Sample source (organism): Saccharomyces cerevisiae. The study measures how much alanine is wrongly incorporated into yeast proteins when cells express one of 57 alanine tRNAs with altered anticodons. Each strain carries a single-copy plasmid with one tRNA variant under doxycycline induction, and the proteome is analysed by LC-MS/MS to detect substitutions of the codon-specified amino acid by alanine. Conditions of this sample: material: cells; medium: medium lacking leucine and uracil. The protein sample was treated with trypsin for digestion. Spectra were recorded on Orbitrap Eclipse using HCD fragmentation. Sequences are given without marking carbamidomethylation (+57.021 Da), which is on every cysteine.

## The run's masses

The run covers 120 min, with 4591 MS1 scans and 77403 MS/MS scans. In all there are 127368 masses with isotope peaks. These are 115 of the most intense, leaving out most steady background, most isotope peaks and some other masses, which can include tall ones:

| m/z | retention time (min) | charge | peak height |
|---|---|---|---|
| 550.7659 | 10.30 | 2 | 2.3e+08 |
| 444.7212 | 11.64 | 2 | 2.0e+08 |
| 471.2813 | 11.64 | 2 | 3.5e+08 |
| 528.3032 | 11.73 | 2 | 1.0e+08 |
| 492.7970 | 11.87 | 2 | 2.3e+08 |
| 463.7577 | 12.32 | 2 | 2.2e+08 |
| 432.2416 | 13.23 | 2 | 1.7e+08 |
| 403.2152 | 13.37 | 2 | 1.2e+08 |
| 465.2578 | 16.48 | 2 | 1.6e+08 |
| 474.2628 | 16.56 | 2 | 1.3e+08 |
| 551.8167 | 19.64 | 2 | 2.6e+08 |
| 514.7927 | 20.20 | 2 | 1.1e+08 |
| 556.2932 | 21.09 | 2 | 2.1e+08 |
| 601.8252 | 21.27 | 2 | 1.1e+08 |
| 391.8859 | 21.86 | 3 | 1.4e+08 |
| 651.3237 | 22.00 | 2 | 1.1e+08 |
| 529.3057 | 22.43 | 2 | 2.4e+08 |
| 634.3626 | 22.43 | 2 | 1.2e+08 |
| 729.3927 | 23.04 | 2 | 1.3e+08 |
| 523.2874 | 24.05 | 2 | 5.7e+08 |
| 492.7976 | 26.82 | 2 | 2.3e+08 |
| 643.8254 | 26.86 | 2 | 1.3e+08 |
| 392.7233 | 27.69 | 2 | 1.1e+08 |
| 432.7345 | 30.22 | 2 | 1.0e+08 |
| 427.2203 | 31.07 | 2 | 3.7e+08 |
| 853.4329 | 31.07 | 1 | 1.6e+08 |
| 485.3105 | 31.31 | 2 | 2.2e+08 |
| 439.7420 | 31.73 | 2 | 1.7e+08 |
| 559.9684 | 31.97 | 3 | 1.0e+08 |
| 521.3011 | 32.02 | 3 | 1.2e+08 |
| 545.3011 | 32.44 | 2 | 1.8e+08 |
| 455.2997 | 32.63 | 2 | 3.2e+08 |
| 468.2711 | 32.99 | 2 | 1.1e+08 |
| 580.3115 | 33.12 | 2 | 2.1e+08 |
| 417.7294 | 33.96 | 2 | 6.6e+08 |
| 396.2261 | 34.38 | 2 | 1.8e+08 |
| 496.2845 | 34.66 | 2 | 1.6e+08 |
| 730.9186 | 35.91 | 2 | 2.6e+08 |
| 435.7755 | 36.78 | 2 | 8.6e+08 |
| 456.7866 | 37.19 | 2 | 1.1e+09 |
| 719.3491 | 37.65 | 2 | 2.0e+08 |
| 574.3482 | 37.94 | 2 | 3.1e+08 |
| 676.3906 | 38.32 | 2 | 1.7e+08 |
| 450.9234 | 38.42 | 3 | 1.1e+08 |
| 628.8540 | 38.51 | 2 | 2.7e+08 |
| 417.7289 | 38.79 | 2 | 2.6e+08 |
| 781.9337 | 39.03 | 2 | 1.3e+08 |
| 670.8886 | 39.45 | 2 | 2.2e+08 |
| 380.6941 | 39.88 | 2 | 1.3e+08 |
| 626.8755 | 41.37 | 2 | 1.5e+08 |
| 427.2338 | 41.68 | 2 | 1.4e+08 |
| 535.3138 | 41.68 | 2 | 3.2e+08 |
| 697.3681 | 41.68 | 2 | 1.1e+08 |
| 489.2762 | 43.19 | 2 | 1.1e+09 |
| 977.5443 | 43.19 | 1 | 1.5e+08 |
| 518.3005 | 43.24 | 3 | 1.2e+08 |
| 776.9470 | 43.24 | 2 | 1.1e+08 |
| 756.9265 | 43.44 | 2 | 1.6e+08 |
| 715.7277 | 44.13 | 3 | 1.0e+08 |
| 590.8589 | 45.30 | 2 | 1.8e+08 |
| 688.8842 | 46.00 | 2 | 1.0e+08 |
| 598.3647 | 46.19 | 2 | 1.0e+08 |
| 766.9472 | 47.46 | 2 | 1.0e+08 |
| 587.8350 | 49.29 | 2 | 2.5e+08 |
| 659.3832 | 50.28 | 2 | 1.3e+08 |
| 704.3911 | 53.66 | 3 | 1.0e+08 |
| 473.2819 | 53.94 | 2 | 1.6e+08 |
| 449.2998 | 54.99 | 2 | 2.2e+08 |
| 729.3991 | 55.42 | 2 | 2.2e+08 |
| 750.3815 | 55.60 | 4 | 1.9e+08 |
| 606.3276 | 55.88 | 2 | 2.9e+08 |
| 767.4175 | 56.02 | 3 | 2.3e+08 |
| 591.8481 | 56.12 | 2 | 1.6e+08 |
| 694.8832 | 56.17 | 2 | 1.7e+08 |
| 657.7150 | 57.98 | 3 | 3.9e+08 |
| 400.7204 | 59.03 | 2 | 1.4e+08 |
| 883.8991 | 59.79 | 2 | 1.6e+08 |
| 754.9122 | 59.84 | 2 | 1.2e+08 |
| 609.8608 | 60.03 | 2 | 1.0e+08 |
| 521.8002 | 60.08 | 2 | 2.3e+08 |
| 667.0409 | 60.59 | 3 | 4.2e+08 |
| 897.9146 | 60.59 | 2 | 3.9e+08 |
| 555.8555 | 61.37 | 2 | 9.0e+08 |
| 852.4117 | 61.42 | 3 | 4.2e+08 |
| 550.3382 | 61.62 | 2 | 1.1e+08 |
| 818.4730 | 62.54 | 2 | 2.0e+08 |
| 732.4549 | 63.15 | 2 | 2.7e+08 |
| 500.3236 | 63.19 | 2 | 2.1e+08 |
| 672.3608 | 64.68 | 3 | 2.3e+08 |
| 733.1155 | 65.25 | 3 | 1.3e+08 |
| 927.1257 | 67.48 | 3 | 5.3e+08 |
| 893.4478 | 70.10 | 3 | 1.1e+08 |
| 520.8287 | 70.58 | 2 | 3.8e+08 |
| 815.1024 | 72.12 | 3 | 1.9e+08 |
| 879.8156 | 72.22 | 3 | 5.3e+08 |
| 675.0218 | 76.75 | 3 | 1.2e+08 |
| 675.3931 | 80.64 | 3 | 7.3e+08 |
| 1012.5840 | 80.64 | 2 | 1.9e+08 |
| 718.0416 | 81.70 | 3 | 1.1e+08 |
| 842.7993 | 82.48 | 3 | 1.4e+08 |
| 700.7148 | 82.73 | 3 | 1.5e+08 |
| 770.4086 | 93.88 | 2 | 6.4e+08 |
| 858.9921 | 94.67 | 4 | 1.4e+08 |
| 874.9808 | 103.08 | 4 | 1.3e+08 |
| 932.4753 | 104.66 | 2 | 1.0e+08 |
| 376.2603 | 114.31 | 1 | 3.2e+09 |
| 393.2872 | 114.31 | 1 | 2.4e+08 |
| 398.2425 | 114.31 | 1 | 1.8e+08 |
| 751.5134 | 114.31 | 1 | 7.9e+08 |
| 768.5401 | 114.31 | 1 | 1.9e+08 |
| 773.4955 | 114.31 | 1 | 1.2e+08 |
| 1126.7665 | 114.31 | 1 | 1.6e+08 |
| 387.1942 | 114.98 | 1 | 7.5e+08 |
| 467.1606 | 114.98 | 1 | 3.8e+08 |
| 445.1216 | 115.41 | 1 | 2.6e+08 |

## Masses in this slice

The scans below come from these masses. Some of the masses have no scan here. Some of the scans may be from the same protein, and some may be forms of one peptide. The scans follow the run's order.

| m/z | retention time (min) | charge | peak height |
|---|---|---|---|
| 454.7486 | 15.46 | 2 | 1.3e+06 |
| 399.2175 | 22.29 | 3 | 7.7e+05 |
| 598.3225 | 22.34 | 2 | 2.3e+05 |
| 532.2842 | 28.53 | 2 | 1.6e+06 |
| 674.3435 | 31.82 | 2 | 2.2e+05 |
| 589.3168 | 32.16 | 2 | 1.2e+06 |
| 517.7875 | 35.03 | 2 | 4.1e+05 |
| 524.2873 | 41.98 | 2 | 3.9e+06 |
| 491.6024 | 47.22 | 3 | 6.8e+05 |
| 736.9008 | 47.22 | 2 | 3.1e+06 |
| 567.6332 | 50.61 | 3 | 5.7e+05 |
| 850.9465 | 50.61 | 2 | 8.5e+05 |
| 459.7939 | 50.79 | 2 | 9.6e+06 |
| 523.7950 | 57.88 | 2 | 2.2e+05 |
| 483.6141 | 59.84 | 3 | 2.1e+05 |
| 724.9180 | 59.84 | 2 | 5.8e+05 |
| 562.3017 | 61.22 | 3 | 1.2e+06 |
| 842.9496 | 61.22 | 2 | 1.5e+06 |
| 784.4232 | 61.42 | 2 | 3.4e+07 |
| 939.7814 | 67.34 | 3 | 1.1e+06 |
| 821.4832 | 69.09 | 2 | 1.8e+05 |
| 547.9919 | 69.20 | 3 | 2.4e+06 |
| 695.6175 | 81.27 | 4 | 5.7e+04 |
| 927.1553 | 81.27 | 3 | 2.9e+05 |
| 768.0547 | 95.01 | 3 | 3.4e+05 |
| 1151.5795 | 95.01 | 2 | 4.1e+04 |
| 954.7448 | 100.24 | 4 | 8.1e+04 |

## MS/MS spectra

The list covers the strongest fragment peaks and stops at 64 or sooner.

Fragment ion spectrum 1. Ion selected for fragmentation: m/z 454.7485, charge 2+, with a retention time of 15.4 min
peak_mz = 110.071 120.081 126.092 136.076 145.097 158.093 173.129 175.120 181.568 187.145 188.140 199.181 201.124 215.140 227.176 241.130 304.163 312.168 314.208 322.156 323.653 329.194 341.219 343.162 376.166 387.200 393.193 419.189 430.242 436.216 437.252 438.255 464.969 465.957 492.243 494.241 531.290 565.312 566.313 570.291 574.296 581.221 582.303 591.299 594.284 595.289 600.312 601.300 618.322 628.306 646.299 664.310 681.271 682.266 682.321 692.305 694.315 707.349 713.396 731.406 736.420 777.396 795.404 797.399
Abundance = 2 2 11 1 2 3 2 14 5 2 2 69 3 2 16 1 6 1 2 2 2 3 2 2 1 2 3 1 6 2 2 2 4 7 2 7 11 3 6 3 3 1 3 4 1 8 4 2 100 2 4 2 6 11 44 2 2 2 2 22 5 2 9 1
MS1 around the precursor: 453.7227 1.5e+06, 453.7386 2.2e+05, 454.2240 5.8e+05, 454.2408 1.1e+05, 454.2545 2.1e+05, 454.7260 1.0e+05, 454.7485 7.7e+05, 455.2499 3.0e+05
Peptide matches:
1) ILSTTAM(ox)R - 70%
2) ILSTTSMR - 25%
Assignments (first sequence): 158.09 y1-17, 175.12 y1, 199.18 a2, 227.18 b2, 314.21 b3, 322.16 y2, 329.19 y3-64, 376.17 y3-17, 393.19 y3, 430.24 y4-64, 494.24 y4, 531.29 y5-64, 595.29 y5, 618.32 y6-64, 664.31 y6-18, 682.32 y6, 731.41 y7-64, 777.40 y7-18, 795.40 y7

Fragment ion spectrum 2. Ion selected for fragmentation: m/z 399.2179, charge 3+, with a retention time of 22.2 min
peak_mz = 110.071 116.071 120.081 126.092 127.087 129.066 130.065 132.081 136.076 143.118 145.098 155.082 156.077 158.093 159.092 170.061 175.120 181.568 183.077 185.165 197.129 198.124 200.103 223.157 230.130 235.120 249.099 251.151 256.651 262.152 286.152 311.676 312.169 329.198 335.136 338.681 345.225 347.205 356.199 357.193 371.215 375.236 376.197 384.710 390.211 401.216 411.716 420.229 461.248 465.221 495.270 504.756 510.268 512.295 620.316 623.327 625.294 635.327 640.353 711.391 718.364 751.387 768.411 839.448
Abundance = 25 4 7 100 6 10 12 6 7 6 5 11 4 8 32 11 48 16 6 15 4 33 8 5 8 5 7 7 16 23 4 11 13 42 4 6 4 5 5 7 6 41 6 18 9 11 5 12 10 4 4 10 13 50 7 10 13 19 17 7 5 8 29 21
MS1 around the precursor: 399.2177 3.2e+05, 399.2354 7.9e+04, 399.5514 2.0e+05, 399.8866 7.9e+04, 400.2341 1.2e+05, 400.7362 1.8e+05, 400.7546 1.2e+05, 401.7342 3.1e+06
Peptide matches:
1) K(ac)WAGAQHLSR - 99%
Assignments: 110.07 Imm-H, 126.09 Imm-K(ac)-17, 129.07 internal AG, 143.12 a1, 158.09 y1-17, 159.09 Imm-W, 175.12 y1, 200.10 internal AQ, 223.16 internal HL-28, 251.15 internal HL, 256.65 y4^2, 262.15 y2, 311.68 y5-18^2, 312.17 y5-17^2, 329.20 a2, 356.20 y6^2, 357.19 b2, 375.24 y3, 376.20 y7-17^2, 384.71 y7^2, 411.72 y8-17^2, 420.23 y8^2, 495.27 y4-17, 504.76 y9-17^2, 512.30 y4, 623.33 y5-17, 640.35 y5, 711.39 y6, 751.39 y7-17, 768.41 y7, 839.45 y8

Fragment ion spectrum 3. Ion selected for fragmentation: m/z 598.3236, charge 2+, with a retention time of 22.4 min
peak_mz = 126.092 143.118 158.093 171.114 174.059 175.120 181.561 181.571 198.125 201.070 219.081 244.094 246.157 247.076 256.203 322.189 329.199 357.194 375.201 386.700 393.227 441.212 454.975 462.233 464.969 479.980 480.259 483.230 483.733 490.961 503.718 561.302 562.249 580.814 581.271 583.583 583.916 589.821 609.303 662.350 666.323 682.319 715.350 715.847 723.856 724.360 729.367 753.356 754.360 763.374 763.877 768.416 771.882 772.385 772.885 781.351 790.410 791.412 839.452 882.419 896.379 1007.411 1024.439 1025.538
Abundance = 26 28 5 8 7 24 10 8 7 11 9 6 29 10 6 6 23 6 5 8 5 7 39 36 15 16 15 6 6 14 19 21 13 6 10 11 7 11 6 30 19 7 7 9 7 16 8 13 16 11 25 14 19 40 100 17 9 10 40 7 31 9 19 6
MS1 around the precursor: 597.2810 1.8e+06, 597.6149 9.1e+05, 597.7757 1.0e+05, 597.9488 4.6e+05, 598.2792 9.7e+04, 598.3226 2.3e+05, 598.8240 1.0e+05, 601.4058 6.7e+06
Same neutral mass as scan 2, in a different charge state and at about the same time. Recurring here: that scan's b2, y1, y7 and y8.
Peptide matches:
1) K(ac)WAGAQHLSR - 90%
Assignments: 126.09 Imm-K(ac)-17, 143.12 a1, 158.09 y1-17, 175.12 y1, 329.20 a2, 357.19 b2, 768.42 y7, 839.45 y8, 1025.54 y9

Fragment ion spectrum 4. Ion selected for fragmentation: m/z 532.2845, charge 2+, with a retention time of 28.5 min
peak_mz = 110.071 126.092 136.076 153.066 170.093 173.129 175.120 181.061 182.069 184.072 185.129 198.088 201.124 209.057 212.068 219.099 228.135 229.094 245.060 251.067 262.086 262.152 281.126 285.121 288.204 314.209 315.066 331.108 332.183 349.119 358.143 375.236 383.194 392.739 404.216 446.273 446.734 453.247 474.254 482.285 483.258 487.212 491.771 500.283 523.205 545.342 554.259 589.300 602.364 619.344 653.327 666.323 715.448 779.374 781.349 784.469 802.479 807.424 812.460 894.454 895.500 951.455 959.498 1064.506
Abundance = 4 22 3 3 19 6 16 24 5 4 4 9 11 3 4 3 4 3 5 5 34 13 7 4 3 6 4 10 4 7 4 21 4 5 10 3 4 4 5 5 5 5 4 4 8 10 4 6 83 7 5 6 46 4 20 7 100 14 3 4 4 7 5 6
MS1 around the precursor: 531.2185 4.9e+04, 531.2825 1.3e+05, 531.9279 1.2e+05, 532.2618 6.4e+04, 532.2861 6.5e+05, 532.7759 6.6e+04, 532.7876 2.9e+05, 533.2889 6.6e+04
Peptide matches:
1) NM(ox)SLGK(ac)LSR - 99%
Assignments: 126.09 Imm-K(ac)-17, 173.13 internal SL-28, 175.12 y1, 198.09 b2-64, 201.12 internal SL, 228.14 internal GK(ac), 245.06 b2-17, 262.09 b2, 262.15 y2, 285.12 b3-64, 331.11 b3-18, 349.12 b3, 375.24 y3, 392.74 y7-18^2, 500.28 prec-64^2, 545.34 y4, 602.36 y5, 715.45 y6, 784.47 y7-18, 802.48 y7

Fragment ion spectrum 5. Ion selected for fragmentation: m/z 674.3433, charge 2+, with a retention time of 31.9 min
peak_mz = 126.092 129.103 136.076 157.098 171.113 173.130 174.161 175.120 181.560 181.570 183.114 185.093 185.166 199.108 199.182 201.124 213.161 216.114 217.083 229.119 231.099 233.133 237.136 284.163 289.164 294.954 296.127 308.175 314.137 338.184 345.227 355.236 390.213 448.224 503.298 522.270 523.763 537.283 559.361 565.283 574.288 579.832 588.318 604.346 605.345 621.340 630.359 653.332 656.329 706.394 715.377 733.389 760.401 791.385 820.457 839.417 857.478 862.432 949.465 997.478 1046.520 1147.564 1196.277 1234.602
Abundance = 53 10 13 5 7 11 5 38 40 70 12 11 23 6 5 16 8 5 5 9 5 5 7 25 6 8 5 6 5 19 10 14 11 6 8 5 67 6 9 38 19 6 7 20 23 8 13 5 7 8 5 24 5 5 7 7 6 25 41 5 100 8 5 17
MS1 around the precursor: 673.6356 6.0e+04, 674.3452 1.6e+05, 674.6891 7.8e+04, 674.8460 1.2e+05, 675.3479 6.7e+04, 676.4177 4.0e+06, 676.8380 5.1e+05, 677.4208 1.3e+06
Peptide matches:
1) ISTPSEETLTNR - 99%
Assignments: 157.10 internal PS-28, 171.11 internal TP-28, 173.13 a2, 175.12 y1, 183.11 b2-18, 185.09 internal PS, 199.11 internal TP, 201.12 b2, 217.08 internal SE, 231.10 internal ET, 284.16 b3-18, 289.16 y2, 296.13 internal PSE-18, 314.14 internal PSE, 390.21 y3, 503.30 y4, 523.76 y9^2, 565.28 y10-18^2, 574.29 y10^2, 604.35 y5, 715.38 y6-18, 733.39 y6, 862.43 y7, 949.47 y8, 1046.52 y9, 1147.56 y10, 1234.60 y11

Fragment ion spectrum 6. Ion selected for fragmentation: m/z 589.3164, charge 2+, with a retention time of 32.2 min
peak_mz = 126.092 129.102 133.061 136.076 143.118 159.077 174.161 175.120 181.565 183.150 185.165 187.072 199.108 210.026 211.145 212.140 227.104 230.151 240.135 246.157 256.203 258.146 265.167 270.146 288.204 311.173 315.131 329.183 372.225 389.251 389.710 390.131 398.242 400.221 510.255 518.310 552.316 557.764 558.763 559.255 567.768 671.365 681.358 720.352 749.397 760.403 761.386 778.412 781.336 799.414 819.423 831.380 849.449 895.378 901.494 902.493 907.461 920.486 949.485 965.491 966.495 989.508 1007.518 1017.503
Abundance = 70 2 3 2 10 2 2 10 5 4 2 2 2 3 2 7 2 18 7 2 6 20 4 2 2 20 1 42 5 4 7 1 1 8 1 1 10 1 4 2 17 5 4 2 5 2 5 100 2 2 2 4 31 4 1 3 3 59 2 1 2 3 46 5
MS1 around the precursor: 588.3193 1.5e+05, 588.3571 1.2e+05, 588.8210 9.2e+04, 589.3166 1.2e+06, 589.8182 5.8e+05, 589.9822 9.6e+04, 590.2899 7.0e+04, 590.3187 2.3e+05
Peptide matches:
1) K(ac)SAAPEYTLR - 99%
Assignments: 126.09 Imm-K(ac)-17, 136.08 Imm-Y, 143.12 a1, 159.08 internal SA, 175.12 y1, 199.11 internal PE-28, 227.10 internal PE, 230.15 a2, 240.14 b2-18, 258.15 b2, 288.20 y2, 311.17 b3-18, 329.18 b3, 372.23 y3-17, 389.25 y3, 389.71 y6^2, 400.22 b4, 552.32 y4, 681.36 y5, 760.40 y6-18, 761.39 y6-17, 778.41 y6, 849.45 y7, 920.49 y8, 989.51 y9-18, 1007.52 y9

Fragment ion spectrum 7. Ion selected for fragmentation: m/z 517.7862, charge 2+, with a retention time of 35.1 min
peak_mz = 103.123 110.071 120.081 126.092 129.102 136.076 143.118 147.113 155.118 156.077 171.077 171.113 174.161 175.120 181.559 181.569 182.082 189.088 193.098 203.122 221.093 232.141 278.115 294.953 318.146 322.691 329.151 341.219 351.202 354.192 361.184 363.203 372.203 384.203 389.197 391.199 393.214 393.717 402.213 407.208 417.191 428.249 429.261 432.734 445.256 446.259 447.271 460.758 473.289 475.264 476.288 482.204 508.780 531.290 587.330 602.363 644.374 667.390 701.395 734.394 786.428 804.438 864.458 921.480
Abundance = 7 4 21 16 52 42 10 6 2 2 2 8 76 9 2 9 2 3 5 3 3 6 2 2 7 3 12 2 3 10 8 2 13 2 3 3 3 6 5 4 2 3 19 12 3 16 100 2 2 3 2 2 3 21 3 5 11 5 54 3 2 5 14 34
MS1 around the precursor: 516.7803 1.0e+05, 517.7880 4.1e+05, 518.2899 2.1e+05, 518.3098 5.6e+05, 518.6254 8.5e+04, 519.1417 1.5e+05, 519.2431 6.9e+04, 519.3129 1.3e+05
Peptide matches:
1) LGYGLK(ac)EGR - 99%
Assignments: 126.09 Imm-K(ac)-17, 136.08 Imm-Y, 143.12 a2, 171.11 b2, 175.12 y1, 232.14 y2, 278.12 internal GYG, 322.69 y5^2, 341.22 internal GLK(ac), 351.20 y6^2, 361.18 y3, 363.20 a4, 391.20 b4, 393.21 b7-18^2, 432.73 y7^2, 508.78 prec-18^2, 531.29 y4, 644.37 y5, 701.40 y6, 864.46 y7, 921.48 y8

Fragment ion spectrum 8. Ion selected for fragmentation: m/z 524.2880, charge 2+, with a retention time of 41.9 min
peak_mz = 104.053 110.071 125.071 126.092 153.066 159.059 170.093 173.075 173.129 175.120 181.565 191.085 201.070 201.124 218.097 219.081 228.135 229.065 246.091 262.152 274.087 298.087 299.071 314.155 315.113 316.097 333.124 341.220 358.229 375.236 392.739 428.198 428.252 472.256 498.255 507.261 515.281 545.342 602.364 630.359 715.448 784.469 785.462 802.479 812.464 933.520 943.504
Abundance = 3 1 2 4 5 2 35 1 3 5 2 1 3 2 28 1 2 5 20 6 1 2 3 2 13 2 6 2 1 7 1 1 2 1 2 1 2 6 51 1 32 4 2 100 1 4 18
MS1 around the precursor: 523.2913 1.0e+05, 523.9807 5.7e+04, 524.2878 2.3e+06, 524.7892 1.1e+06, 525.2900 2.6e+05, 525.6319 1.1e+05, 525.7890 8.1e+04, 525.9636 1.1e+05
Relative to scan 4, this peptide measures about 15.99 Da lighter. Shared peaks include that scan's y1, y2, y3, y4, y5, y6 and y7. Moved by the same mass: that scan's b2 to 246.09, b3 to 333.12.
Peptide matches:
1) NMSLGK(ac)LSR - 99%
Assignments: 104.05 Imm-M, 126.09 Imm-K(ac)-17, 173.13 internal SL-28, 175.12 y1, 191.09 internal MS-28, 201.07 internal MS-18, 201.12 internal SL, 218.10 a2, 219.08 internal MS, 228.14 internal GK(ac), 229.07 b2-17, 246.09 b2, 262.15 y2, 315.11 b3-18, 316.10 b3-17, 333.12 b3, 341.22 internal LGK(ac), 358.23 y6^2, 375.24 y3, 392.74 y7-18^2, 428.20 b4-18, 428.25 internal SLGK(ac), 515.28 prec-18^2, 545.34 y4, 602.36 y5, 715.45 y6, 784.47 y7-18, 802.48 y7, 933.52 y8

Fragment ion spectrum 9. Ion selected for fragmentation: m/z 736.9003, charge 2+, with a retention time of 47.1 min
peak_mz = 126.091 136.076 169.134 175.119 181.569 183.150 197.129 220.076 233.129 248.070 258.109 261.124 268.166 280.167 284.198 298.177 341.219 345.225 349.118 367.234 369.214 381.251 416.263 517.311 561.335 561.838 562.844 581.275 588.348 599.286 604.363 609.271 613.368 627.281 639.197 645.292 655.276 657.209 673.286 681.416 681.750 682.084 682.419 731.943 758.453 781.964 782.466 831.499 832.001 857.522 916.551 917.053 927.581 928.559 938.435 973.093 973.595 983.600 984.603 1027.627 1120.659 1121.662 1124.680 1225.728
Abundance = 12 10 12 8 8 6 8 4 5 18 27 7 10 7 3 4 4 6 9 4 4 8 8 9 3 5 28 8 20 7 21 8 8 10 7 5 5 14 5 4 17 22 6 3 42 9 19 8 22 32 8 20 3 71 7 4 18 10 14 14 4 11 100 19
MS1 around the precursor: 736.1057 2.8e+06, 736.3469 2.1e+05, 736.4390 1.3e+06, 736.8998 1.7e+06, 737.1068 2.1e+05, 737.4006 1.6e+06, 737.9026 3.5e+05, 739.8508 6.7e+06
Peptide matches:
1) SCTPVAVK(ac)ATAGLR - 99%
Assignments: 126.09 Imm-K(ac)-17, 169.13 internal PV-28, 175.12 y1, 197.13 internal PV, 220.08 a2, 248.07 b2, 268.17 internal PVA, 280.17 internal TPV-18, 298.18 internal TPV, 341.22 internal AVK(ac), 345.23 y3, 349.12 b3, 367.23 internal PVAV, 369.21 internal TPVA, 416.26 y4, 517.31 y5, 562.84 y11^2, 588.35 y6, 604.36 y12-18^2, 613.37 y12^2, 758.45 y7, 857.52 y8, 928.56 y9, 1027.63 y10, 1124.68 y11, 1225.73 y12

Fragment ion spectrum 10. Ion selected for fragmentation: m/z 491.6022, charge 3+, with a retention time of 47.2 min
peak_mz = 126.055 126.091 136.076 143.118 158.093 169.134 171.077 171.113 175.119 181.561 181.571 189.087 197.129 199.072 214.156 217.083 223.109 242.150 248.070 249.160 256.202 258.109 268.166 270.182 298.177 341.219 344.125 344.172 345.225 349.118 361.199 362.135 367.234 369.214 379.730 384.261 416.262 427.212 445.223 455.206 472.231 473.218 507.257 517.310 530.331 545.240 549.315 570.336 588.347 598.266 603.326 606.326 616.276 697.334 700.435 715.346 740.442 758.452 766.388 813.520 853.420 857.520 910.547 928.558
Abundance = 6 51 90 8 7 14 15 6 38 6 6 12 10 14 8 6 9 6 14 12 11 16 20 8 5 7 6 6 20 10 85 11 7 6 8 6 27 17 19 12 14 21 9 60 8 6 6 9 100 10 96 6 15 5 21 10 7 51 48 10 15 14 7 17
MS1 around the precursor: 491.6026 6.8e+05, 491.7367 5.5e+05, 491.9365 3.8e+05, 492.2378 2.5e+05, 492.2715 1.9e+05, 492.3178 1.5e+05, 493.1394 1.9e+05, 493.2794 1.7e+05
The same neutral mass as scan 9, at another charge and at about the same time. Shared peaks include scan 9's y1, y3, y4, y5, y6, y7, y8 and y9.
Peptide matches:
1) SCTPVAVK(ac)ATAGLR - 99%
Assignments: 126.09 Imm-K(ac)-17, 143.12 Imm-K(ac), 158.09 y1-17, 175.12 y1, 242.15 internal AGL, 248.07 b2, 268.17 internal PVA, 270.18 internal VAV, 298.18 internal TPV, 341.22 internal AVK(ac), 345.23 y3, 349.12 b3, 367.23 internal PVAV, 369.21 internal TPVA, 379.73 y7^2, 416.26 y4, 517.31 y5, 545.24 b5, 570.34 y6-18, 588.35 y6, 598.27 b6-18, 616.28 b6, 697.33 b7-18, 715.35 b7, 740.44 y7-18, 758.45 y7, 857.52 y8, 910.55 y9-18, 928.56 y9

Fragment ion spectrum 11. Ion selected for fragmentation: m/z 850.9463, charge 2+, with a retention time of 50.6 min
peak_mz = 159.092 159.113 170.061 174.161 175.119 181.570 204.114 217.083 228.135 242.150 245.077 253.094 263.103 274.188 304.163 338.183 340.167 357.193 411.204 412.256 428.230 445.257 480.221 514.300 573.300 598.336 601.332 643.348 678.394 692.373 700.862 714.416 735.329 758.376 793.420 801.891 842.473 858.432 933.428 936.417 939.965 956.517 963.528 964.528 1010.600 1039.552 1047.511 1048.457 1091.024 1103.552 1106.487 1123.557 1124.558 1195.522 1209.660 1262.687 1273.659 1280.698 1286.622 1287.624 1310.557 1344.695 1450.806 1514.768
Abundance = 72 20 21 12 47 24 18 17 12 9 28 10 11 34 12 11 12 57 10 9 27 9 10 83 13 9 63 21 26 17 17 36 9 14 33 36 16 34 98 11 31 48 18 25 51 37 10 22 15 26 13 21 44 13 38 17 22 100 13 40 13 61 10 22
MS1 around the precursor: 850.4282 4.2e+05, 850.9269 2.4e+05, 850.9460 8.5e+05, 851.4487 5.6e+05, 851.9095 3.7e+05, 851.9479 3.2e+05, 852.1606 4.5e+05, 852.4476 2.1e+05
Peptide matches:
1) WK(ac)AK(ac)M(ox)NQLSPLER - 90%
Assignments: 159.09 Imm-W, 175.12 y1, 304.16 y2, 340.17 b2-17, 357.19 b2, 411.20 b3-17, 412.26 internal K(ac)AK(ac), 428.23 b3, 514.30 y4, 598.34 b4, 601.33 y5, 714.42 y6, 842.47 y7, 956.52 y8, 1039.55 y9-64, 1103.55 y9, 1209.66 y10-64, 1273.66 y10, 1280.70 y11-64, 1344.70 y11, 1450.81 y12-64

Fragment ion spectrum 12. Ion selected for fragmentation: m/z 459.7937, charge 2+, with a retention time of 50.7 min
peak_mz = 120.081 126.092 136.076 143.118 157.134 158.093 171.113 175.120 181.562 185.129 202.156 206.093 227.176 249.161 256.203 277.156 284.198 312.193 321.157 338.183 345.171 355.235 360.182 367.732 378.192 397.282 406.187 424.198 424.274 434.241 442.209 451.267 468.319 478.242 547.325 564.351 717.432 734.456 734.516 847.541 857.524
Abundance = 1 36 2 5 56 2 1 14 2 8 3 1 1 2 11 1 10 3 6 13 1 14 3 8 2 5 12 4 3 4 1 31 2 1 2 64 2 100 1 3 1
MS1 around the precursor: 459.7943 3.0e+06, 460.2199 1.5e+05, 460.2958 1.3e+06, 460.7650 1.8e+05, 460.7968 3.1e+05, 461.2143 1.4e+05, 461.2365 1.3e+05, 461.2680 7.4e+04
Peptide matches:
1) AIK(ac)LLYR - 98%
Assignments: 126.09 Imm-K(ac)-17, 136.08 Imm-Y, 143.12 Imm-K(ac), 157.13 a2, 158.09 y1-17, 175.12 y1, 185.13 b2, 227.18 internal LL, 249.16 internal LY-28, 256.20 internal IK(ac)-28, 277.16 internal LY, 284.20 internal IK(ac), 321.16 y2-17, 338.18 y2, 355.24 b3, 367.73 y5^2, 397.28 internal IK(ac)L, 424.27 y6^2, 434.24 y3-17, 451.27 y3, 468.32 b4, 547.33 y4-17, 564.35 y4, 717.43 y5-17, 734.46 y5, 847.54 y6

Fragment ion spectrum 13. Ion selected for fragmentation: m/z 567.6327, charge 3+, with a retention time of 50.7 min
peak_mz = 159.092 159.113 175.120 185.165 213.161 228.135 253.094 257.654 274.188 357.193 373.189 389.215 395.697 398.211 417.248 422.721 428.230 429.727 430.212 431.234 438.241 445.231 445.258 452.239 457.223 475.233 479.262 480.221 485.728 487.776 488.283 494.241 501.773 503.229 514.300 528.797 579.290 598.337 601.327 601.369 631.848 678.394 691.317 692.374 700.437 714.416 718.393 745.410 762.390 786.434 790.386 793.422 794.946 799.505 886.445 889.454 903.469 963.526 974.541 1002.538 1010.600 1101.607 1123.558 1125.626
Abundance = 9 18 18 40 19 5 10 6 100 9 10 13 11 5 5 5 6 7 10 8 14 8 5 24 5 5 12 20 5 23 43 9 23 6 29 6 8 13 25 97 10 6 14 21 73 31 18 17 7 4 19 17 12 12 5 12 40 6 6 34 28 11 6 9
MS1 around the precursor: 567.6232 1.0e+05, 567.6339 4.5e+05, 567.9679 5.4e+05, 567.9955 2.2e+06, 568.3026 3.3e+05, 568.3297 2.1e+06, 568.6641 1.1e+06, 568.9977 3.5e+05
The same neutral mass as scan 11, in a different charge state and at about the same time. Shared peaks include scan 11's b2, b3, b4, y1, y4, y5 and y6.
Peptide matches:
1) WK(ac)AK(ac)M(ox)NQLSPLER - 60%
2) (ac)-WKAK(ac)M(ox)NQLSPLER - 20%
Assignments (first sequence): 159.09 Imm-W, 175.12 y1, 257.65 y4^2, 357.19 b2, 373.19 b5^2, 417.25 y3, 428.23 b3, 430.21 b6^2, 485.73 b7-17^2, 494.24 b7^2, 514.30 y4, 598.34 b4, 601.33 y5, 714.42 y6

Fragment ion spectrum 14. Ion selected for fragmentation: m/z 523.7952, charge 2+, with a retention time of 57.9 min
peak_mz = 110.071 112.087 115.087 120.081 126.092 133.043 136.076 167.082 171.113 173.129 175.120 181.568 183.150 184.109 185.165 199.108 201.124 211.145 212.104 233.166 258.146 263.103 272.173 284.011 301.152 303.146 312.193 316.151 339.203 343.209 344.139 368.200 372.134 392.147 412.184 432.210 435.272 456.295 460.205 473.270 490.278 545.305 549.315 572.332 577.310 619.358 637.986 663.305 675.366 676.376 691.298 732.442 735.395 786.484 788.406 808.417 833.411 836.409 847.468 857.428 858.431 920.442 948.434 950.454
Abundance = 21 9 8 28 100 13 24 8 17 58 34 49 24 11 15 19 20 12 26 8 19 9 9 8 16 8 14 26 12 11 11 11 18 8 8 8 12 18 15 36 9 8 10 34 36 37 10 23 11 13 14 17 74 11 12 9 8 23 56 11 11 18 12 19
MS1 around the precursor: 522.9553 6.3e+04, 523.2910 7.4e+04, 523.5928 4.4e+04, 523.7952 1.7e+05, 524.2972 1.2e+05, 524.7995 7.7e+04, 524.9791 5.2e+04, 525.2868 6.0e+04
Peptide matches:
1) TPIYHFIR - 99%
Assignments: 110.07 Imm-H, 112.09 Imm-R-17, 120.08 Imm-F, 136.08 Imm-Y, 171.11 a2, 175.12 y1, 199.11 b2, 312.19 b3, 368.20 y5^2, 435.27 y3, 473.27 y7^2, 572.33 y4, 735.40 y5

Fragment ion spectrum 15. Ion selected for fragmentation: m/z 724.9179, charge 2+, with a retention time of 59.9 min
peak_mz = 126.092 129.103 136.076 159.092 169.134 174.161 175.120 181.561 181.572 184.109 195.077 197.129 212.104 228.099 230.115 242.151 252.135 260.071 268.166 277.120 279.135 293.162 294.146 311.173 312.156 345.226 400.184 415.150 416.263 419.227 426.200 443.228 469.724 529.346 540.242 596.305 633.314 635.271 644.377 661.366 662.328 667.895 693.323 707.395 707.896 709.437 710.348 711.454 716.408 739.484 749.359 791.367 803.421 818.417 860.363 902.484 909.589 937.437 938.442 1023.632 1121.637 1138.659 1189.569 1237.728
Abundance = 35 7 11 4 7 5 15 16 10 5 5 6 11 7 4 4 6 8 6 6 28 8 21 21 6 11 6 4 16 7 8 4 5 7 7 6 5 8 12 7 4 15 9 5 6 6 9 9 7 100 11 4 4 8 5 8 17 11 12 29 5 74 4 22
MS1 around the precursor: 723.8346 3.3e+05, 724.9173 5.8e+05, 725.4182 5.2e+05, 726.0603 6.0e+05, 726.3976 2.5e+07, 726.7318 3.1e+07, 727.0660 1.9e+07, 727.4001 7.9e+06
Peptide matches:
1) NPVDNK(ac)PLIAGLR - 99%
Assignments: 126.09 Imm-K(ac)-17, 169.13 internal PV-28, 175.12 y1, 184.11 a2, 195.08 b2-17, 197.13 internal PV, 212.10 b2, 242.15 internal IAG, 268.17 internal K(ac)P, 293.16 b3-18, 294.15 b3-17, 311.17 b3, 312.16 internal PVD, 345.23 y3, 400.18 internal DNK(ac), 416.26 y4, 426.20 b4, 529.35 y5, 540.24 b5, 596.31 internal PVDNK(ac), 667.90 y12^2, 693.32 b6-17, 710.35 b6, 716.41 prec-17^2, 739.48 y7, 909.59 y8, 1023.63 y9, 1121.64 y10-17, 1138.66 y10, 1237.73 y11

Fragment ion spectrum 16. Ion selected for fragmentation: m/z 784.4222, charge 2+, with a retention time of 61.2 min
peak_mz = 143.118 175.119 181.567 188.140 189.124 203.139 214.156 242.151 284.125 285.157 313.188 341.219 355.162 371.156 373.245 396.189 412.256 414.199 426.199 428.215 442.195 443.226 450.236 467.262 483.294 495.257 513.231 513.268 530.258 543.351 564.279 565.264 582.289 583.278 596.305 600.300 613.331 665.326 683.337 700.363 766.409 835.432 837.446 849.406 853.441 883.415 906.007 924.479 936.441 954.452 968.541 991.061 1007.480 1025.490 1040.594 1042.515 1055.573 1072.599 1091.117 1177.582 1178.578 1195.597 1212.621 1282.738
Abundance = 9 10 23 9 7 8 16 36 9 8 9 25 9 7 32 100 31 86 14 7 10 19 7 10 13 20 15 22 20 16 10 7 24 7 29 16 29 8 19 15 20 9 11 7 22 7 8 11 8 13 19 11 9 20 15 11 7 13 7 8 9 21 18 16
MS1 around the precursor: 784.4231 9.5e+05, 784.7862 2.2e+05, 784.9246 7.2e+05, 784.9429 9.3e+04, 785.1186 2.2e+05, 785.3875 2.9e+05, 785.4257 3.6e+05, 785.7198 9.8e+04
Peptide matches: not identified

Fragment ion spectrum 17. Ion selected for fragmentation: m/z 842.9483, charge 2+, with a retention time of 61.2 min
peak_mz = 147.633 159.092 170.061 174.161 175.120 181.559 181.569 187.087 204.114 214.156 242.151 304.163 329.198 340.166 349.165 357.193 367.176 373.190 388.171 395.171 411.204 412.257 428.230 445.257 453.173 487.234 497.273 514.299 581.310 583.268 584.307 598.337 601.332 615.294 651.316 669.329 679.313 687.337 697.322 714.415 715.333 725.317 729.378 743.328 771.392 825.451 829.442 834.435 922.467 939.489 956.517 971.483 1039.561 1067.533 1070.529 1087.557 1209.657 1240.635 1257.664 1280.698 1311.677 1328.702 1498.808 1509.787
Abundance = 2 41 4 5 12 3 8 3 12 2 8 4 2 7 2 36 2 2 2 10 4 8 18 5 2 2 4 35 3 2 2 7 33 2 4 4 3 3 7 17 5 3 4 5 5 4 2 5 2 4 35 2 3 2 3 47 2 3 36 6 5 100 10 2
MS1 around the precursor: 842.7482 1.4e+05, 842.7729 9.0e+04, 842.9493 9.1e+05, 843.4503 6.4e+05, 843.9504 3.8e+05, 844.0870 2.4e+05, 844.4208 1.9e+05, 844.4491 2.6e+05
Against scan 11, this peptide measures about 16.00 Da lighter. The peaks in common include scan 11's b3, b4, y1, y2, y4, y5, y6 and y8. Shifted by that mass: scan 11's y9 to 1087.56, y10 to 1257.66, y11 to 1328.70.
Peptide matches:
1) WK(ac)AK(ac)MNQLSPLER - 90%
Assignments: 159.09 Imm-W, 175.12 y1, 214.16 internal K(ac)A-28, 242.15 internal K(ac)A, 304.16 y2, 329.20 a2, 340.17 b2-17, 357.19 b2, 373.19 internal AK(ac)M, 411.20 b3-17, 412.26 internal K(ac)AK(ac), 428.23 b3, 487.23 internal AK(ac)MN, 497.27 y4-17, 514.30 y4, 581.31 b4-17, 584.31 y5-17, 598.34 b4, 601.33 y5, 714.42 y6, 729.38 b5, 825.45 y7-17, 834.44 prec-17^2, 939.49 y8-17, 956.52 y8, 971.48 b7, 1067.53 b8-17, 1070.53 y9-17, 1087.56 y9, 1240.64 y10-17, 1257.66 y10, 1311.68 y11-17, 1328.70 y11, 1498.81 y12

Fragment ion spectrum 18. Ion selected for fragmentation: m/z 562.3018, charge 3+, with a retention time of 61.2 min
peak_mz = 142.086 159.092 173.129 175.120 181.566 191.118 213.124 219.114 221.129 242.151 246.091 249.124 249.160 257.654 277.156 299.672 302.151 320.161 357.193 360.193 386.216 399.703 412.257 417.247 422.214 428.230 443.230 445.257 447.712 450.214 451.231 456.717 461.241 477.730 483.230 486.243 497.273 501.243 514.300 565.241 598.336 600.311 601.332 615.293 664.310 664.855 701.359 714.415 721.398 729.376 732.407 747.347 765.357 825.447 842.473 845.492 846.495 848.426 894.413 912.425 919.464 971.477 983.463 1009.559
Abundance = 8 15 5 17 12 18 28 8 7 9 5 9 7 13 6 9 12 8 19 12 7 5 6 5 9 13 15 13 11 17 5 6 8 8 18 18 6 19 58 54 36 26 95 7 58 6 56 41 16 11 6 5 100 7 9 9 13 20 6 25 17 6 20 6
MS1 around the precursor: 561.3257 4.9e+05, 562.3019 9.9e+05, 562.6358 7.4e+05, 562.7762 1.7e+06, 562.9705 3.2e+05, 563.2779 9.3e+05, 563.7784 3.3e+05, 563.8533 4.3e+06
Peptide matches:
1) WK(ac)AK(ac)MNQLSPLER - 40%
2) (ac)-WKAK(ac)MNQLSPLER - 30%
Assignments (first sequence): 159.09 Imm-W, 175.12 y1, 257.65 y4^2, 299.67 b4^2, 357.19 b2, 412.26 internal K(ac)AK(ac), 417.25 y3, 422.21 b6^2, 428.23 b3, 477.73 b7-17^2, 486.24 b7^2, 497.27 y4-17, 514.30 y4, 598.34 b4, 601.33 y5, 664.86 y11^2, 714.42 y6, 729.38 b5, 825.45 y7-17, 842.47 y7, 971.48 b7

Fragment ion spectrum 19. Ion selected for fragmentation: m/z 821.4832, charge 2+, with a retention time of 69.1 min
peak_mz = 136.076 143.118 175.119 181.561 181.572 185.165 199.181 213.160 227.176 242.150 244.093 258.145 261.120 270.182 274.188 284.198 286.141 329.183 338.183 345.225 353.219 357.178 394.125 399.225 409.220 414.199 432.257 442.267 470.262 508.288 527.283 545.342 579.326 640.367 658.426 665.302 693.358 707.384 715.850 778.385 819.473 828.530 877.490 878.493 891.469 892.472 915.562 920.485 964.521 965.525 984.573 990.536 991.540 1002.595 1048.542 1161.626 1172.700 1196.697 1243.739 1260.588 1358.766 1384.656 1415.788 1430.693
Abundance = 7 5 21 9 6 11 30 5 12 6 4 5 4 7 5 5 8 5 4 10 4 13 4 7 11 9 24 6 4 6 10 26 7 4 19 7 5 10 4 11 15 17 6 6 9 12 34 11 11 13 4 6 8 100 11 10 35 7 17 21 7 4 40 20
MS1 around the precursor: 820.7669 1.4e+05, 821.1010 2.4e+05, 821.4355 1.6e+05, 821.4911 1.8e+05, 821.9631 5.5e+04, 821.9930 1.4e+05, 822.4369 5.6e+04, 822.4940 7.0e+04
Peptide matches:
1) LLGDAK(ac)SSK(ac)ILSAVR - 90%
Assignments: 143.12 Imm-K(ac), 175.12 y1, 199.18 a2, 227.18 b2, 242.15 internal AK(ac), 244.09 internal GDA, 258.15 internal K(ac)S, 274.19 y2, 284.20 b3, 286.14 internal LGD, 329.18 internal AK(ac)S, 345.23 y3, 357.18 internal DAK(ac), 399.23 b4, 414.20 internal GDAK(ac), 432.26 y4, 442.27 a5, 470.26 b5, 545.34 y5, 640.37 b6, 658.43 y6, 828.53 y7, 915.56 y8, 1002.60 y9, 1172.70 y10, 1243.74 y11, 1358.77 y12, 1415.79 y13

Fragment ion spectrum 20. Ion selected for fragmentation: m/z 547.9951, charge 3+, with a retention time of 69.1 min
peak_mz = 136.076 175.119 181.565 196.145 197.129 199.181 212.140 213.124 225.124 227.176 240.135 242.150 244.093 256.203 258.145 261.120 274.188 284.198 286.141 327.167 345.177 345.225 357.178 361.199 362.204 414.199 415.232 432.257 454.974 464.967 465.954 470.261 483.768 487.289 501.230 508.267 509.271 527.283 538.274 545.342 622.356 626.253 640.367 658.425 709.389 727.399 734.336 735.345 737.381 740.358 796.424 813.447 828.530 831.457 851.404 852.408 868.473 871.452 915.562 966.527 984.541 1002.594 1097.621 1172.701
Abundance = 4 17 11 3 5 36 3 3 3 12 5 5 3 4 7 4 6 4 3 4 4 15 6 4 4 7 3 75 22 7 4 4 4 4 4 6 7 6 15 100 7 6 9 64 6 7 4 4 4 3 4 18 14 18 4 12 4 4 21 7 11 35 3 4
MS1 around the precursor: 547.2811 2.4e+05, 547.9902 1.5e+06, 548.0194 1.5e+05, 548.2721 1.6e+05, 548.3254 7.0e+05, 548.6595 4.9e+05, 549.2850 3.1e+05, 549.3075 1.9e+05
The same neutral mass as scan 19, in a different charge state and at about the same time. Recurring here: scan 19's y3, y4, y5, y6, y7, y8, y9 and y10.
Peptide matches:
1) LLGDAK(ac)SSK(ac)ILSAVR - 90%
Assignments: 175.12 y1, 199.18 a2, 227.18 b2, 240.14 internal K(ac)S-18, 242.15 internal AK(ac), 244.09 internal GDA, 256.20 a3, 258.15 internal K(ac)S, 274.19 y2, 284.20 b3, 286.14 internal LGD, 327.17 internal K(ac)SS-18, 345.18 internal K(ac)SS, 345.23 y3, 357.18 internal DAK(ac), 414.20 internal GDAK(ac), 415.23 y4-17, 432.26 y4, 470.26 b5, 483.77 b9-18^2, 545.34 y5, 622.36 b6-18, 640.37 b6, 658.43 y6, 709.39 b7-18, 727.40 b7, 796.42 b8-18, 828.53 y7, 915.56 y8, 966.53 b9-18, 984.54 b9, 1002.59 y9, 1097.62 b10, 1172.70 y10

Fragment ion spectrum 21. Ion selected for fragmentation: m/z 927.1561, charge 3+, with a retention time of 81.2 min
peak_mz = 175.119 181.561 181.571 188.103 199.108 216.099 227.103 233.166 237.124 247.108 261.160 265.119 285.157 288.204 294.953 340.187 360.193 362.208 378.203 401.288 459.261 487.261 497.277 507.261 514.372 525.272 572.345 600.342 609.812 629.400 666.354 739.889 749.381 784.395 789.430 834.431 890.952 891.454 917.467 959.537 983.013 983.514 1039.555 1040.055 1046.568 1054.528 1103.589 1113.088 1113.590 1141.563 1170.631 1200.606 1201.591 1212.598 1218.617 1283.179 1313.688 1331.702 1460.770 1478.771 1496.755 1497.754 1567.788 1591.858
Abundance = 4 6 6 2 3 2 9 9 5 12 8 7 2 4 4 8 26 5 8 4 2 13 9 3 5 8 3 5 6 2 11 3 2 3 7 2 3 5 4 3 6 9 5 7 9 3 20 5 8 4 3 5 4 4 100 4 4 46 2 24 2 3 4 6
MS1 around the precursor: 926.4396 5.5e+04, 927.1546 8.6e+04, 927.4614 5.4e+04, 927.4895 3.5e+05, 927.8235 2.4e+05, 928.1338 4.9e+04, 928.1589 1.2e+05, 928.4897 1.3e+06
Peptide matches:
1) NTPEIFLIANVANK(ac)ASHSETLPSQR - 99%
Assignments: 175.12 y1, 188.10 a2, 216.10 b2, 285.16 a3, 487.26 y4, 600.34 y5, 784.40 y14^2, 890.95 y16^2, 891.45 y16^2 13C, 917.47 y8, 983.01 y18^2, 983.51 y18^2 13C, 1039.56 y19^2, 1040.06 y19^2 13C, 1054.53 y9, 1113.09 y20^2, 1113.59 b10, 1141.56 y10, 1212.60 y11, 1496.76 y13, 1497.75 y13 13C, 1567.79 y14

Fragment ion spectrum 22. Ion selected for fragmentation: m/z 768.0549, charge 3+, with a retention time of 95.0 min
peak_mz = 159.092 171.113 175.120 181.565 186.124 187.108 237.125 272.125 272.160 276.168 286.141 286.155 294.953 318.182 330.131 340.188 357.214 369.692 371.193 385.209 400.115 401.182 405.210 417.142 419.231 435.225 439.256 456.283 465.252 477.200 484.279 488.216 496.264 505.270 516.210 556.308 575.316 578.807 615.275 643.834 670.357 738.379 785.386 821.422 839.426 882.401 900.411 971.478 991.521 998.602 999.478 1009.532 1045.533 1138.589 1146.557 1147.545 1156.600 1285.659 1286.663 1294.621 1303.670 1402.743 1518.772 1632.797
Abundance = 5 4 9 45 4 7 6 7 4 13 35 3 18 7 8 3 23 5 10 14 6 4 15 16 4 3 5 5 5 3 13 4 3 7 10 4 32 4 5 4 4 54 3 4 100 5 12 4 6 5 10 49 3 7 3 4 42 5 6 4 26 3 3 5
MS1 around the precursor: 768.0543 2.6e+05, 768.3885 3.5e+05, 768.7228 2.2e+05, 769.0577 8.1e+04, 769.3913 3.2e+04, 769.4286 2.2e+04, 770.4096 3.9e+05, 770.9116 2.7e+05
Peptide matches:
1) LGDVVWDDVFFK(ac)TYK(ac)ETR - 90%
Assignments: 159.09 Imm-W, 171.11 b2, 175.12 y1, 272.13 internal GDV, 272.16 internal K(ac)T, 276.17 y2, 286.14 b3, 286.16 internal VW, 318.18 internal FK(ac), 330.13 internal DDV, 357.21 a4, 369.69 y5^2, 371.19 internal GDVV, 385.21 b4, 401.18 internal VWD, 405.21 y3, 417.14 internal WDD, 419.23 internal FK(ac)T, 435.23 internal K(ac)TY, 456.28 a5, 465.25 internal FFK(ac), 477.20 internal DDVF, 484.28 b5, 496.26 y7-18^2, 505.27 y7^2, 516.21 internal VWDD, 575.32 y4, 578.81 y8^2, 670.36 b6, 738.38 y5, 785.39 b7, 821.42 y6-18, 839.43 y6, 882.40 b8-18, 900.41 b8, 991.52 y7-18, 999.48 b9, 1009.53 y7, 1138.59 y8-18, 1146.56 b10, 1156.60 y8, 1285.66 y9-18, 1286.66 y9-18 13C, 1303.67 y9, 1402.74 y10, 1632.80 y12

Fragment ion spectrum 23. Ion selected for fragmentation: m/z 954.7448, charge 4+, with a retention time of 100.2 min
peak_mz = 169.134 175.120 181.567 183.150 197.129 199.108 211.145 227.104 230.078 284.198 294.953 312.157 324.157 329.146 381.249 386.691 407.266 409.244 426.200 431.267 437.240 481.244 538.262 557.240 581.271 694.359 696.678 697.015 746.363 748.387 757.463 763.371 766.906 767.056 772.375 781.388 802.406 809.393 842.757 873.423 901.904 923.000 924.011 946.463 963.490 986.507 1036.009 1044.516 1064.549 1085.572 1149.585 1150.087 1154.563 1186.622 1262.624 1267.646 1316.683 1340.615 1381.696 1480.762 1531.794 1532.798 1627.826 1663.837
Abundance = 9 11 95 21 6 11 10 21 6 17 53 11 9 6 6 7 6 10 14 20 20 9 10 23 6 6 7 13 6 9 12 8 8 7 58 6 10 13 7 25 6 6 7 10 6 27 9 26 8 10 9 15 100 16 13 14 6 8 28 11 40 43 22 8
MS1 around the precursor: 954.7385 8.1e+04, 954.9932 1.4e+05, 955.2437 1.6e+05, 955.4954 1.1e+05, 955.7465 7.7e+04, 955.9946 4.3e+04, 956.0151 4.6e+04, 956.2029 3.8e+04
Peptide matches:
1) ISFFAQSLSTPIPEPLPVDNMPTFTVLTPHYAER - 90%
Assignments: 175.12 y1, 312.16 internal PVD, 324.16 internal PEP, 329.15 internal VDN, 386.69 y6^2, 407.27 internal PLPV, 409.24 internal TPIP, 426.20 internal PVDN, 437.24 internal PIPE, 538.26 y4, 557.24 internal PVDNM, 694.36 b6, 696.68 y18^3, 697.02 y18^3 13C, 763.37 b7-18, 772.38 y6, 781.39 b7, 873.42 y7, 946.46 y16^2, 963.49 b9-18, 986.51 y8, 1036.01 y18-17^2, 1044.52 y18^2, 1064.55 b10-18, 1085.57 y9, 1149.59 y20^2, 1150.09 y20^2 13C, 1186.62 y10, 1262.62 y22^2, 1531.79 y13, 1532.80 y13 13C

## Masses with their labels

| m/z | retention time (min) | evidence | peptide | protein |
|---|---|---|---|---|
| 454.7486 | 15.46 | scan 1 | ILSTTAM(ox)R (uncertain) | FKS1, if the peptide is right |
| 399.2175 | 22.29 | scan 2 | K(ac)WAGAQHLSR | FKS1 (or a close relative) |
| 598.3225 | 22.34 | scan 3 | K(ac)WAGAQHLSR | FKS1 (or a close relative) |
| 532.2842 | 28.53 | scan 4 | NM(ox)SLGK(ac)LSR | FKS1 |
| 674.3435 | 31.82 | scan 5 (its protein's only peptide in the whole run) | ISTPSEETLTNR | YPR022C (rests on one peptide) |
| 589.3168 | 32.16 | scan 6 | K(ac)SAAPEYTLR | FKS1 (or a close relative) |
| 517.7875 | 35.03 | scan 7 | LGYGLK(ac)EGR | GDA1 |
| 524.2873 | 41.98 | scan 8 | NMSLGK(ac)LSR | FKS1 |
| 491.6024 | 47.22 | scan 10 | SCTPVAVK(ac)ATAGLR | GDA1 |
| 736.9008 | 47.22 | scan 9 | SCTPVAVK(ac)ATAGLR | GDA1 |
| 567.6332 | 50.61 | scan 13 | WK(ac)AK(ac)M(ox)NQLSPLER (uncertain) | FKS1, if the peptide is right |
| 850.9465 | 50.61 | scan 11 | WK(ac)AK(ac)M(ox)NQLSPLER | FKS1 |
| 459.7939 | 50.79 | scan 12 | AIK(ac)LLYR | FKS1 (or a close relative) |
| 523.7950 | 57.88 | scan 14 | TPIYHFIR | FKS1 |
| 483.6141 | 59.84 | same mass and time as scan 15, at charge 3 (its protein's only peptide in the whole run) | NPVDNK(ac)PLIAGLR | COQ10 (rests on one peptide) |
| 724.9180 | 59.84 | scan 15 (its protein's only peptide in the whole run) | NPVDNK(ac)PLIAGLR | COQ10 (rests on one peptide) |
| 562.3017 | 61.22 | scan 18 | WK(ac)AK(ac)MNQLSPLER (only a guess) | FKS1, if the peptide is right |
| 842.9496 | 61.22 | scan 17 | WK(ac)AK(ac)MNQLSPLER | FKS1 |
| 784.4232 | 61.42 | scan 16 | unknown | - |
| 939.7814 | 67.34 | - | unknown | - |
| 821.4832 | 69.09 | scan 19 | LLGDAK(ac)SSK(ac)ILSAVR | GDA1 |
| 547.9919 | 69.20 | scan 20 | LLGDAK(ac)SSK(ac)ILSAVR | GDA1 |
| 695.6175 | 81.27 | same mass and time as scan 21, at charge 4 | NTPEIFLIANVANK(ac)ASHSETLPSQR | UBX2 |
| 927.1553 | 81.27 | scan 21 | NTPEIFLIANVANK(ac)ASHSETLPSQR | UBX2 |
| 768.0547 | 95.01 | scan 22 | LGDVVWDDVFFK(ac)TYK(ac)ETR | FKS1 |
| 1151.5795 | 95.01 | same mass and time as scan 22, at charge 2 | LGDVVWDDVFFK(ac)TYK(ac)ETR | FKS1 |
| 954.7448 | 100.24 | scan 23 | ISFFAQSLSTPIPEPLPVDNMPTFTVLTPHYAER | FKS1 (or a close relative) |

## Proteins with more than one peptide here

- Scans 2, 3, 4, 6, 8, 11, 12, 14, 17, 22 and 23: 8 peptides of 1,3-beta-glucan synthase component FKS1 (FKS1, P38631). These scans cover residues 240-248, 289-301, 359-366, 426-443, 521-530, 819-852, 929-938 and 963-969 of its 1876 residues. 4 of the peptides could also come from a close relative. Scans 1, 13 and 18 may belong here too.
- Scans 7, 9, 10, 19 and 20: 3 peptides of Guanosine-diphosphatase (GDA1, P32621). These scans cover residues 163-191 and 289-297 of its 518 residues.